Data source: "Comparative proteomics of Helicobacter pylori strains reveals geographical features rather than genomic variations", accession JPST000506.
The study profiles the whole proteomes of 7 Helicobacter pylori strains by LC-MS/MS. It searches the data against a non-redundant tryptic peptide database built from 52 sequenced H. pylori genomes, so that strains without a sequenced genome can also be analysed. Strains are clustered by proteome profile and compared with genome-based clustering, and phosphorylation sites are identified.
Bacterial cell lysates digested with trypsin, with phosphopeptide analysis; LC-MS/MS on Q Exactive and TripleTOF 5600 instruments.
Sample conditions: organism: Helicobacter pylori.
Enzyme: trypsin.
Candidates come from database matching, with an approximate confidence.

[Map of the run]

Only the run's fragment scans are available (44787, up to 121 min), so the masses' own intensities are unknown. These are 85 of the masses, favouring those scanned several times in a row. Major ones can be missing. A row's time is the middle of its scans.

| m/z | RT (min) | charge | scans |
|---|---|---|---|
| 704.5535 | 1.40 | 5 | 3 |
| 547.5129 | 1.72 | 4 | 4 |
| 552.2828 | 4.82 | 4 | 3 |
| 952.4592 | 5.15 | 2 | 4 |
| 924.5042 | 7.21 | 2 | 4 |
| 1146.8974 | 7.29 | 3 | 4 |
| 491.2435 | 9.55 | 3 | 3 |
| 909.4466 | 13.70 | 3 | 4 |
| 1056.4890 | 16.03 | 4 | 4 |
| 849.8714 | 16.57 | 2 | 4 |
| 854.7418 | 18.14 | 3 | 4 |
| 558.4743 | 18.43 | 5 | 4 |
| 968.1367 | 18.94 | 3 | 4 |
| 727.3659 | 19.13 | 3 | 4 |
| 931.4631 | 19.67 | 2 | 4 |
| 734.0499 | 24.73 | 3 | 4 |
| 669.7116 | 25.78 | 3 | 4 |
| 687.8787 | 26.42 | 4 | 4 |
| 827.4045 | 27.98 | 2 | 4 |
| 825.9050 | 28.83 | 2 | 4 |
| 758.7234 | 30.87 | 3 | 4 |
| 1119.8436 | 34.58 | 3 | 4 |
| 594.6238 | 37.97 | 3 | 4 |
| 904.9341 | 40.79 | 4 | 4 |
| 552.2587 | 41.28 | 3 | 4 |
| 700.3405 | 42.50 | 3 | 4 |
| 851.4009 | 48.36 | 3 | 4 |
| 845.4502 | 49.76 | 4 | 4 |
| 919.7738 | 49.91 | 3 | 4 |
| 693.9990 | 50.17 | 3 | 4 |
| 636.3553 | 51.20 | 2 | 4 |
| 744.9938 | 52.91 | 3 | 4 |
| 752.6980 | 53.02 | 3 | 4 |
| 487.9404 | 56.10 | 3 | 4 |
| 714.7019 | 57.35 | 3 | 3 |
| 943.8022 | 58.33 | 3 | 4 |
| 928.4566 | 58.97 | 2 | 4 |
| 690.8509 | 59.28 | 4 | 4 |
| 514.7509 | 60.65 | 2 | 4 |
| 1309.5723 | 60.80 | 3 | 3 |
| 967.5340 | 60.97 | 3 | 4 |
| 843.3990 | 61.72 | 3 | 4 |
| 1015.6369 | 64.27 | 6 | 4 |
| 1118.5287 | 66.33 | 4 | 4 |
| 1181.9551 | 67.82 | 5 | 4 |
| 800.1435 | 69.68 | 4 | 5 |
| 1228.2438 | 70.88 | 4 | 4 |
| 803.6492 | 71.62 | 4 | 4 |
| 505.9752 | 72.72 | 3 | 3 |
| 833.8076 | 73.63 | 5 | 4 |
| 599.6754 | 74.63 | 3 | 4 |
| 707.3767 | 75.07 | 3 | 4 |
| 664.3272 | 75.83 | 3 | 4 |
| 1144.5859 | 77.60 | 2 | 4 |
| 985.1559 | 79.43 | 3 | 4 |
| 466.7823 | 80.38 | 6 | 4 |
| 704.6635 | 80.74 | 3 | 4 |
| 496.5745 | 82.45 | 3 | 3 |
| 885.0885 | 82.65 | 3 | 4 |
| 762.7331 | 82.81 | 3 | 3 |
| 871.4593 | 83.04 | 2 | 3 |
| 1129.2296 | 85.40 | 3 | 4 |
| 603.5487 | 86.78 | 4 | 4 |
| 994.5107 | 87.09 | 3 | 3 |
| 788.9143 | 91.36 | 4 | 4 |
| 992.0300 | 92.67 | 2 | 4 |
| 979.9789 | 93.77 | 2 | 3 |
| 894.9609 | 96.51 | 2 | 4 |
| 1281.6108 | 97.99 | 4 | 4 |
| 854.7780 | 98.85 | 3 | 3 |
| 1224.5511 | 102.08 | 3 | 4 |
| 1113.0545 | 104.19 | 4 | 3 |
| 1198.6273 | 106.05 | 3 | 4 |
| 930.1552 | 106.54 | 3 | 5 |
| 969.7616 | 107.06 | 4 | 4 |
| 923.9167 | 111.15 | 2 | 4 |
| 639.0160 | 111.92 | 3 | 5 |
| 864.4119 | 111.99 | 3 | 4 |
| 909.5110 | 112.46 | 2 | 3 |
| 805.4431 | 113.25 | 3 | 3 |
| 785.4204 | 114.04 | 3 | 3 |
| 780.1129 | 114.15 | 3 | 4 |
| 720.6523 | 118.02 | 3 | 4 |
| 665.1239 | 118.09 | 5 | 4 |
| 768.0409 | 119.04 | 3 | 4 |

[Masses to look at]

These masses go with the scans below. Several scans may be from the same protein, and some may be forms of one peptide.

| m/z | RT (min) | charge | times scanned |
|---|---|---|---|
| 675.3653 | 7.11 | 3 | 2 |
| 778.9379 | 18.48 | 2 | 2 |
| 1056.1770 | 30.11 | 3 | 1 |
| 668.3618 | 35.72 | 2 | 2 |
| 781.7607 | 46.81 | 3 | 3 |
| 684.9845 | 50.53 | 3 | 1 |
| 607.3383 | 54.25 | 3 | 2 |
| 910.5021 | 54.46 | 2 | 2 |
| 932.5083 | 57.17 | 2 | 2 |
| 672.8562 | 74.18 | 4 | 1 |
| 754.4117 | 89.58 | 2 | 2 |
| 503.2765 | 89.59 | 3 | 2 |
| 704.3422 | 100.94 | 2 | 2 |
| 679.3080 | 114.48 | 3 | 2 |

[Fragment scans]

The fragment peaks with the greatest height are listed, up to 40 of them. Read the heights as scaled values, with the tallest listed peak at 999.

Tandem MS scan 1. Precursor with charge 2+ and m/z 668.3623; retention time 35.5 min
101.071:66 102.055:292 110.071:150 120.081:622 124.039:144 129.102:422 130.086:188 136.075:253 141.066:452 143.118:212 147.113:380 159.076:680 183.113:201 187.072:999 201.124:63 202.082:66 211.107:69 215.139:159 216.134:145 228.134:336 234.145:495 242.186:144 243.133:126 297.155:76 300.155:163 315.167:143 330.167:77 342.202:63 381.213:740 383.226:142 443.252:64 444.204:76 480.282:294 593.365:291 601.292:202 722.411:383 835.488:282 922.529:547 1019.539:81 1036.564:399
Peptide: GELNSLELVFSK
Estimated confidence: 99%
Source protein: a variant or close relative of Phosphoribosylamine--glycine ligase (purD, Q9ZK07)
Peak identities: 187.072 = b2, 381.213 = y3, 159.076 = a2, 120.081 = imm F, 922.529 = y8, 234.145 = y2, 129.102 = y1-H2O, 1036.564 = y9, 722.411 = y6, 147.113 = y1, 228.134 = internal-LN, 480.282 = y4, 102.055 = imm E, 593.365 = y5, 835.488 = y7, 183.113 = internal-SL-H2O, 130.086 = y1-NH3, 300.155 = b3, 215.139 = internal-EL-CO, 216.134 = y2-H2O, 315.167 = internal-LNS, 243.133 = internal-EL, 1019.539 = y9-NH3, 330.167 = internal-SLE, 297.155 = internal-LNS-H2O, 202.082 = internal-NS, 443.252 = internal-SLEL, 342.202 = internal-ELV, 201.124 = internal-SL

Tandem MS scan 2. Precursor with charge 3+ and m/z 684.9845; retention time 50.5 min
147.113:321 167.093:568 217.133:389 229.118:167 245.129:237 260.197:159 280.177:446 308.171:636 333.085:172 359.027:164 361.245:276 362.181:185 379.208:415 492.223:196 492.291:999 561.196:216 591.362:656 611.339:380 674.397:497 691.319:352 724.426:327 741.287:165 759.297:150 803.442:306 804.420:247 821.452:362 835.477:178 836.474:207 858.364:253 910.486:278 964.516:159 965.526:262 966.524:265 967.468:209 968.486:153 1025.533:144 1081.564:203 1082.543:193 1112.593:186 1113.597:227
Peptide: C[Carbamidomethyl]GDIDPTVVEYIAQC[Carbamidomethyl]ANK
Estimated confidence: 90%
Source protein: Acetate kinase (ackA, Q9ZKU5)
Peak identities: 691.319 = y6, 147.113 = y1, 858.364 = b8, 561.196 = b5, 967.468 = y8, 492.223 = y4, 333.085 = b3, 741.287 = b7-H2O, 759.297 = b7
Looks chimeric with: GHLALVTEFGNGELSYTLK [z=3] - 260.197 = y2, 308.171 = b3, 361.245 = y3, 379.208 = b4, 492.291 = b5, 591.362 = b6, 611.339 = y5, 724.426 = y6, 821.452 = b8, 910.486 = y8

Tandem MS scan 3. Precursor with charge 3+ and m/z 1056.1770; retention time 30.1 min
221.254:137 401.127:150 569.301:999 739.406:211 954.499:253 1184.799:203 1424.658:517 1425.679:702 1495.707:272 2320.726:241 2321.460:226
Peptide: RLLEGDNGVNTGGM[Oxidation]GAIAPANFFSNELEEK
Estimated confidence: 60%
Close rivals: anything else [40%]
Source protein: Phosphoribosylamine--glycine ligase (purD, Q9ZK07), if the peptide is right
Peak identities: 1424.658 = y12, 1495.707 = y13, 954.499 = b9

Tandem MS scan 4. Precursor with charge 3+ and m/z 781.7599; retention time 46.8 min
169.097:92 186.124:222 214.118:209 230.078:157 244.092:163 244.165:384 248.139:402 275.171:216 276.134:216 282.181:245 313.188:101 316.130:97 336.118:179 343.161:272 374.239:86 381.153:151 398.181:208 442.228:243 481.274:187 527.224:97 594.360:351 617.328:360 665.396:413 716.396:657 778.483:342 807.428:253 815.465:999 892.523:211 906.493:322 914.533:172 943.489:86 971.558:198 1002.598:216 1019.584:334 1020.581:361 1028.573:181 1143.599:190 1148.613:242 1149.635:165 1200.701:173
Peptide: none found

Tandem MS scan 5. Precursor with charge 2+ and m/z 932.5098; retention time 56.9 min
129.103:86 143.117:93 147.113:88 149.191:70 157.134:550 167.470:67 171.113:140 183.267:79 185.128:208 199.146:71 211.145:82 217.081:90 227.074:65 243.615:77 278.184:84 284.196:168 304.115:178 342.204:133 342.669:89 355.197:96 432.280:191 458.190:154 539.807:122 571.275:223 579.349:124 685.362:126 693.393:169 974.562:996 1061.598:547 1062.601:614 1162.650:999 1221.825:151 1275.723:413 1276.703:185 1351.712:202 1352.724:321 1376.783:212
Peptide: AISDTTLTSPLANFTALK
Estimated confidence: 99%
Source protein: Outer membrane protein (NCTC13338_00431, A0A377IPS4)
Peak identities: 1162.650 = y11, 974.562 = y9, 1062.601 = y10 M+1, 157.134 = a2, 1061.598 = y10, 1275.723 = y12, 571.275 = b6-H2O, 1376.783 = y13, 185.128 = b2, 432.280 = y4, 304.115 = internal-SDT, 693.393 = y6, 579.349 = y5, 217.081 = internal-DT, 147.113 = y1, 129.103 = y1-H2O, 211.145 = internal-PL

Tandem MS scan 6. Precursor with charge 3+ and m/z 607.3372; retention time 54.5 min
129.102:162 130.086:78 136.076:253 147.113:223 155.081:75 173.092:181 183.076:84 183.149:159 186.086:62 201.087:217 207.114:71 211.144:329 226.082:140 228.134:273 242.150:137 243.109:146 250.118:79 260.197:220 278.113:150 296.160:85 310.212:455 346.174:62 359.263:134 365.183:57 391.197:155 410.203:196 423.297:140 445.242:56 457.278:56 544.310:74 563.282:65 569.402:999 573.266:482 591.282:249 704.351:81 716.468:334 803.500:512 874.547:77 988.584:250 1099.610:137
Peptide: EALNYIQNASFPLVIK
Estimated confidence: 60%
Close rivals: EALNYLQNASFPLVIK [35%]
Source protein: Phosphoribosylamine--glycine ligase (purD, Q9ZK07)
Peak identities (first sequence): 569.402 = y5, 803.500 = y7, 573.266 = b5-H2O, 310.212 = internal-PLV, 716.468 = y6, 211.144 = internal-PL, 228.134 = internal-LN, 136.076 = imm Y, 988.584 = y9, 591.282 = b5, 147.113 = y1, 260.197 = y2, 201.087 = b2, 410.203 = b4-H2O, 173.092 = a2, 129.102 = y1-H2O, 183.149 = internal-PL-CO, 391.197 = internal-LNY, 278.113 = internal-NY, 243.109 = internal-QN, 423.297 = internal-PLVI, 242.150 = internal-IQ, 1099.610 = y10-NH3, 359.263 = y3, 296.160 = b3-H2O, 183.076 = b2-H2O, 704.351 = b6, 250.118 = internal-NY-CO, 130.086 = y1-NH3, 874.547 = y8, 563.282 = a5, 186.086 = internal-NA, 457.278 = internal-FPLV, 445.242 = internal-SFPL

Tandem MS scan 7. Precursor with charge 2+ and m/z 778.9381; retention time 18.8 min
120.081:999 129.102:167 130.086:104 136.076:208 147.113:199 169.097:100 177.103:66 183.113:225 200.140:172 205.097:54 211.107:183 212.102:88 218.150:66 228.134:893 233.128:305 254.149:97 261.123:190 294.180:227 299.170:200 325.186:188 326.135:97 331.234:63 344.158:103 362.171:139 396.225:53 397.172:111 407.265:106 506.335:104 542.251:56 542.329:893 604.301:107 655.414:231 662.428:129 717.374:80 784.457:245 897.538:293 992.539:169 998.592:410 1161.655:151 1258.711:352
Peptide: LNAPYTLEIPNLAK
Estimated confidence: 99%
Source protein: Outer membrane protein (NCTC13338_00431, A0A377IPS4)
Peak identities: 228.134 = b2, 542.329 = y5, 998.592 = y9, 1258.711 = y11, 233.128 = internal-PY-CO, 897.538 = y8, 784.457 = y7, 655.414 = y6, 136.076 = imm Y, 299.170 = b3, 147.113 = y1, 261.123 = internal-PY, 325.186 = internal-IPN, 211.107 = b2-NH3, 200.140 = a2, 129.102 = y1-H2O, 1161.655 = y10, 362.171 = internal-PYT, 604.301 = internal-PYTLE, 130.086 = y1-NH3, 169.097 = internal-AP, 212.102 = internal-PN, 218.150 = y2, 331.234 = y3, 396.225 = b4

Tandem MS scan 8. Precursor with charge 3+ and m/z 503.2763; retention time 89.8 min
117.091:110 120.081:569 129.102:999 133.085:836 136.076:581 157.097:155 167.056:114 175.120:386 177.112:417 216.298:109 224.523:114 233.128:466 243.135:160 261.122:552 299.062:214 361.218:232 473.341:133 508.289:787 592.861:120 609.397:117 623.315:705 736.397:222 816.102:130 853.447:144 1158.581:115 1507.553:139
Peptide: GVLEPYLLDFSVR
Estimated confidence: 99%
Source protein: Phosphoribosylamine--glycine ligase (purD, Q9ZK07)
Peak identities: 129.102 = a2, 508.289 = y4, 623.315 = y5, 136.076 = imm Y, 120.081 = imm F, 261.122 = internal-PY, 233.128 = internal-PY-CO, 175.120 = y1, 361.218 = y3, 736.397 = y6, 243.135 = internal-LE, 157.097 = b2

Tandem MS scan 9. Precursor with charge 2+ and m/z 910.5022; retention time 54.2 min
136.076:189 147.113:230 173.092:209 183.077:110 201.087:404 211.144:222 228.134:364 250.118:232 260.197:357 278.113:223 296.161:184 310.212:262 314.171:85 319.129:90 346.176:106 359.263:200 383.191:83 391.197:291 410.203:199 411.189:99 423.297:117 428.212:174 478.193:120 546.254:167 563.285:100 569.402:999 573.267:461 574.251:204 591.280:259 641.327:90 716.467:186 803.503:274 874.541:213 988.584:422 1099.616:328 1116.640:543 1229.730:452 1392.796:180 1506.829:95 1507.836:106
Peptide: EALNYIQNASFPLVIK
Estimated confidence: 60%
Close rivals: EALNYLQNASFPLVIK [35%]
Source protein: Phosphoribosylamine--glycine ligase (purD, Q9ZK07)
Peak identities (first sequence): 569.402 = y5, 1116.640 = y10, 573.267 = b5-H2O, 1229.730 = y11, 988.584 = y9, 201.087 = b2, 228.134 = internal-LN, 260.197 = y2, 1099.616 = y10-NH3, 391.197 = internal-LNY, 803.503 = y7, 310.212 = internal-PLV, 591.280 = b5, 250.118 = internal-NY-CO, 147.113 = y1, 278.113 = internal-NY, 211.144 = internal-PL, 874.541 = y8, 173.092 = a2, 574.251 = b5-NH3, 359.263 = y3, 410.203 = b4-H2O, 136.076 = imm Y, 716.467 = y6, 296.161 = b3-H2O, 1392.796 = y12, 428.212 = b4, 423.297 = internal-PLVI, 183.077 = b2-H2O, 1507.836 = y13 M+1, 563.285 = a5, 411.189 = b4-NH3, 1506.829 = y13, 314.171 = b3

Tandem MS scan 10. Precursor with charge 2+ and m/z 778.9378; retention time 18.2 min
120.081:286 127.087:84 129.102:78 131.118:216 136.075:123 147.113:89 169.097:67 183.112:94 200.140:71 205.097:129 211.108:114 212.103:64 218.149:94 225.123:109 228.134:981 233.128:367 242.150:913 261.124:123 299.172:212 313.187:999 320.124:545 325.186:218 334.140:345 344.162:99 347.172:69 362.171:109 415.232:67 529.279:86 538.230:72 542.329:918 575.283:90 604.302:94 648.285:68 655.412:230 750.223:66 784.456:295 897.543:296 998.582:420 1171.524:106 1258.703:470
Same precursor as scan 7. Recurring here: scan 7's y1, y2, y5, y6, y7, y8, y9 and y11.
Peptide: LNAPYTLEIPNLAK
Estimated confidence: 99%
Source protein: Outer membrane protein (NCTC13338_00431, A0A377IPS4)
Peak identities: 228.134 = b2, 542.329 = y5, 1258.703 = y11, 998.582 = y9, 233.128 = internal-PY-CO, 897.543 = y8, 784.456 = y7, 655.412 = y6, 325.186 = internal-IPN, 299.172 = b3, 261.124 = internal-PY, 136.075 = imm Y, 211.108 = b2-NH3, 362.171 = internal-PYT, 344.162 = internal-PYT-H2O, 218.149 = y2, 147.113 = y1, 129.102 = y1-H2O, 200.140 = a2, 169.097 = internal-AP, 212.103 = internal-PN

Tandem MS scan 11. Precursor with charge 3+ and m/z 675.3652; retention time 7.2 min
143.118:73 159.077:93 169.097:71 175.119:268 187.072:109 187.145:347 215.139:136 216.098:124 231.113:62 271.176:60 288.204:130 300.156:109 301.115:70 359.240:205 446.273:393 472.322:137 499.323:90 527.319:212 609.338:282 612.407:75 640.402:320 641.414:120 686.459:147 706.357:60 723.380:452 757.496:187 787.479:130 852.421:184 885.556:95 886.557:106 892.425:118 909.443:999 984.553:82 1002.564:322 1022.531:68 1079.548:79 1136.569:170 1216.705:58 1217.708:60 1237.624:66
Peptide: KVDAIIFTGGLGENYSALR
Estimated confidence: 90%
Close rivals: KVDAILFTGGLGENYSALR [10%]
Source protein: Acetate kinase (ackA, Q9ZKU5)
Peak identities (first sequence): 909.443 = y8, 723.380 = y6, 446.273 = y4, 1002.564 = b10, 640.402 = b6, 609.338 = y5, 175.119 = y1, 527.319 = b5, 359.240 = y3, 852.421 = y7, 1136.569 = y11, 787.479 = b7, 288.204 = y2, 216.098 = internal-TGG, 892.425 = y8-NH3, 300.156 = internal-DAI, 187.072 = internal-DA, 159.077 = internal-TG, 499.323 = a5, 984.553 = b10-H2O, 1079.548 = y10, 612.407 = a6, 301.115 = internal-GEN, 1022.531 = y9, 1237.624 = y12, 706.357 = y6-NH3, 271.176 = y2-NH3

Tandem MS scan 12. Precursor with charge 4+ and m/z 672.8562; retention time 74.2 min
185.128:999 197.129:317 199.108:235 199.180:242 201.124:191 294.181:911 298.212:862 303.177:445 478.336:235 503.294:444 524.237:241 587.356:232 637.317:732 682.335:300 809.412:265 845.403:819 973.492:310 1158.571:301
Peptide: ALIIQGVSNVAQSHTAYNALLDDFK
Estimated confidence: 60%
Close rivals: anything else [40%]
Source protein: Outer membrane protein (NCTC13338_00431, A0A377IPS4), if the peptide is right
Peak identities: 185.128 = b2, 294.181 = y2, 298.212 = b3, 637.317 = y5, 524.237 = y4

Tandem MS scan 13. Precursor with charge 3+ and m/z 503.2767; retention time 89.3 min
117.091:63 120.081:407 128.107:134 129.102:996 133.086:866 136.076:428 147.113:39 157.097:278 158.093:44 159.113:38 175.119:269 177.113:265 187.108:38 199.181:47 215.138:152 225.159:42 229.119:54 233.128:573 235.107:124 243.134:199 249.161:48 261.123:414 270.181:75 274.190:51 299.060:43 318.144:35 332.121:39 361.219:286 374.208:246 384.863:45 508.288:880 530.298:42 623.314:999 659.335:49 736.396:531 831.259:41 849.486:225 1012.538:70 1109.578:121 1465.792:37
The same precursor as scan 8. The peaks in common include scan 8's b2, y1, y3, y4, y5 and y6.
Peptide: GVLEPYLLDFSVR
Estimated confidence: 99%
Source protein: Phosphoribosylamine--glycine ligase (purD, Q9ZK07)
Peak identities: 623.314 = y5, 129.102 = a2, 508.288 = y4, 233.128 = internal-PY-CO, 736.396 = y6, 136.076 = imm Y, 261.123 = internal-PY, 120.081 = imm F, 361.219 = y3, 157.097 = b2, 175.119 = y1, 374.208 = internal-PYL, 849.486 = y7, 243.134 = internal-LE, 215.138 = internal-LE-CO, 235.107 = internal-FS, 1109.578 = y9, 270.181 = b3, 1012.538 = y8, 229.119 = internal-LD, 274.190 = y2, 659.335 = b6, 158.093 = y1-NH3, 159.113 = internal-SV-CO, 187.108 = internal-SV

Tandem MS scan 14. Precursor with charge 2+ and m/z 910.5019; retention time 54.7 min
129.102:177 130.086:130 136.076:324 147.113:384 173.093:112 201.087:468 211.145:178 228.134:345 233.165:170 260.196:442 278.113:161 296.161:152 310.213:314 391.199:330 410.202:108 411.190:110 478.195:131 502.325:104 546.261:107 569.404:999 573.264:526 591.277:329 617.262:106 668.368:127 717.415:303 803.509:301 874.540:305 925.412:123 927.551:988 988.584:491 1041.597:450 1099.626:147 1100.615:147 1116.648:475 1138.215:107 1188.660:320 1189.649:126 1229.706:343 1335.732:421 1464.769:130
Peptide: EALNYIQNASFPLVIK
Estimated confidence: 60%
Close rivals: EALNYLQNASFPLVIK [35%]
Source protein: Phosphoribosylamine--glycine ligase (purD, Q9ZK07)
Peak identities (first sequence): 569.404 = y5, 573.264 = b5-H2O, 988.584 = y9, 1116.648 = y10, 201.087 = b2, 260.196 = y2, 147.113 = y1, 228.134 = internal-LN, 391.199 = internal-LNY, 591.277 = b5, 136.076 = imm Y, 310.213 = internal-PLV, 874.540 = y8, 803.509 = y7, 211.145 = internal-PL, 129.102 = y1-H2O, 278.113 = internal-NY, 296.161 = b3-H2O, 1099.626 = y10-NH3, 130.086 = y1-NH3, 173.093 = a2, 411.190 = b4-NH3, 410.202 = b4-H2O

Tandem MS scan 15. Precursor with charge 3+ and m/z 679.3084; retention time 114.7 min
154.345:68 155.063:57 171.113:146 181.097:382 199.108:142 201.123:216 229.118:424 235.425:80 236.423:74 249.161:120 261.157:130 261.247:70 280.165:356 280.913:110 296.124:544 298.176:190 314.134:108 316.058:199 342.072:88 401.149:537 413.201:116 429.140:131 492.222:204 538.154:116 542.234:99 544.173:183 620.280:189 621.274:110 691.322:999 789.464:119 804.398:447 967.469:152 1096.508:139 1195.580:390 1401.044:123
Against scan 2, this peptide measures about 17.03 Da lighter. The peaks in common include that scan's y4, y6 and y8. Shifted by that mass: scan 2's b3 to 316.058, b5 to 544.173.
Peptide: C[Pyro-carbamidomethyl]GDIDPTVVEYIAQC[Carbamidomethyl]ANK
Estimated confidence: 70%
Close rivals: anything else [30%]
Source protein: Acetate kinase (ackA, Q9ZKU5), if the peptide is right
Peak identities: 691.322 = y6, 296.124 = internal-DPT-H2O, 401.149 = a4, 804.398 = y7, 229.118 = internal-DI, 1195.580 = y10, 181.097 = internal-PT-H2O, 280.165 = internal-PTV-H2O, 201.123 = internal-TV, 492.222 = y4, 316.058 = b3, 298.176 = internal-PTV, 620.280 = y5, 544.173 = b5, 967.469 = y8, 171.113 = internal-PT-CO, 199.108 = internal-PT, 1096.508 = y9, 429.140 = b4, 261.157 = y2, 413.201 = internal-DPTV, 314.134 = internal-DPT

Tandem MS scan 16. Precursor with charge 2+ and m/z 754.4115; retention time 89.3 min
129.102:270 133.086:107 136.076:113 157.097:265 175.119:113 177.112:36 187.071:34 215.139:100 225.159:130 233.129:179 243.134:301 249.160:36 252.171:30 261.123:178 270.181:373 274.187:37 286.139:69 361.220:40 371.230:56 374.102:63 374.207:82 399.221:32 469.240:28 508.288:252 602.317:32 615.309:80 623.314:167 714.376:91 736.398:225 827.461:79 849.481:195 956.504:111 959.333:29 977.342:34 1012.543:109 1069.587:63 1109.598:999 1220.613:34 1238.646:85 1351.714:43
The same neutral mass as scan 13, in a different charge state and at about the same time. Recurring here: that scan's y2, y3, y4, y5, y6, y7, y8 and y9.
Peptide: GVLEPYLLDFSVR
Estimated confidence: 99%
Source protein: Phosphoribosylamine--glycine ligase (purD, Q9ZK07)
Peak identities: 1109.598 = y9, 270.181 = b3, 243.134 = internal-LE, 129.102 = a2, 157.097 = b2, 508.288 = y4, 736.398 = y6, 849.481 = y7, 233.129 = internal-PY-CO, 261.123 = internal-PY, 623.314 = y5, 136.076 = imm Y, 175.119 = y1, 1012.543 = y8, 215.139 = internal-LE-CO, 1238.646 = y10, 374.207 = internal-PYL, 371.230 = a4, 1351.714 = y11, 361.220 = y3, 274.187 = y2, 602.317 = internal-PYLLD, 399.221 = b4, 252.171 = b3-H2O

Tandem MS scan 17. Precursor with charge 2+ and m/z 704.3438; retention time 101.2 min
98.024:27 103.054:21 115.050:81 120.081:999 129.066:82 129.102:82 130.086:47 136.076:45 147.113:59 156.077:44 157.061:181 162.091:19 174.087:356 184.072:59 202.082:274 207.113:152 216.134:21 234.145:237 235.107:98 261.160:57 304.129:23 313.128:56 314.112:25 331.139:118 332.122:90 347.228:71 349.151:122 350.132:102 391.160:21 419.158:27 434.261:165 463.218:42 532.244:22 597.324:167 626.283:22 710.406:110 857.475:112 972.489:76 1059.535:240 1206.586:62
Peptide: NSFSDFLYSISK
Estimated confidence: 99%
Source protein: a variant or close relative of Outer membrane protein (NCTC13338_00431, A0A377IPS4)
Peak identities: 120.081 = imm F, 174.087 = a2, 202.082 = b2, 1059.535 = y9, 234.145 = y2, 597.324 = y5, 434.261 = y4, 207.113 = internal-SF-CO, 349.151 = b3, 331.139 = b3-H2O, 857.475 = y7, 710.406 = y6, 350.132 = internal-FSD, 235.107 = internal-SF, 332.122 = b3-NH3, 129.102 = y1-H2O, 347.228 = y3, 184.072 = b2-H2O, 147.113 = y1, 261.160 = internal-FL, 130.086 = y1-NH3, 136.076 = imm Y, 463.218 = internal-SDFL, 419.158 = b4-NH3, 216.134 = y2-H2O

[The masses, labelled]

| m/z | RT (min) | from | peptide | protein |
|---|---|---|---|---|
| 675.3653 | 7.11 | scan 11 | KVDAIIFTGGLGENYSALR | ackA |
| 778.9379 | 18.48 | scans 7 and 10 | LNAPYTLEIPNLAK | Outer membrane protein (A0A377IPS4) |
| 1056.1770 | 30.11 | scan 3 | RLLEGDNGVNTGGM[Oxidation]GAIAPANFFSNELEEK (uncertain) | purD, if the peptide is right |
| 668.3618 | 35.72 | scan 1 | GELNSLELVFSK | a variant or close relative of purD |
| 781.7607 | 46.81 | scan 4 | unlabelled | - |
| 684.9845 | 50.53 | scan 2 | C[Carbamidomethyl]GDIDPTVVEYIAQC[Carbamidomethyl]ANK | ackA |
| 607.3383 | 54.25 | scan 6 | EALNYIQNASFPLVIK (I or L uncertain) | purD |
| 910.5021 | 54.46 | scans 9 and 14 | EALNYIQNASFPLVIK (I or L uncertain) | purD |
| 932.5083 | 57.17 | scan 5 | AISDTTLTSPLANFTALK | Outer membrane protein (A0A377IPS4) |
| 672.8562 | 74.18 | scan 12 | ALIIQGVSNVAQSHTAYNALLDDFK (uncertain) | Outer membrane protein (A0A377IPS4), if the peptide is right |
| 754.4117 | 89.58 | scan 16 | GVLEPYLLDFSVR | purD |
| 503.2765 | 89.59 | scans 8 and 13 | GVLEPYLLDFSVR | purD |
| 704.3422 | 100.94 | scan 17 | NSFSDFLYSISK | a variant or close relative of Outer membrane protein (A0A377IPS4) |
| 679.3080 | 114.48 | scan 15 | C[Pyro-carbamidomethyl]GDIDPTVVEYIAQC[Carbamidomethyl]ANK (uncertain) | ackA, if the peptide is right |

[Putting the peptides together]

- Scans 1, 6, 8, 9, 13, 14 and 16: 3 peptides of Phosphoribosylamine--glycine ligase (purD, Q9ZK07) or of its close relatives. Scan 3 may belong here too.
- Scans 2 and 11: 2 peptides of Acetate kinase (ackA, Q9ZKU5). These scans cover residues 243-260 and 322-340 of its 403 residues. Scan 15 may belong here too.
- Scans 5, 7, 10 and 17: 3 peptides of Outer membrane protein (NCTC13338_00431, A0A377IPS4) or of its close relatives. Scan 12 may belong here too.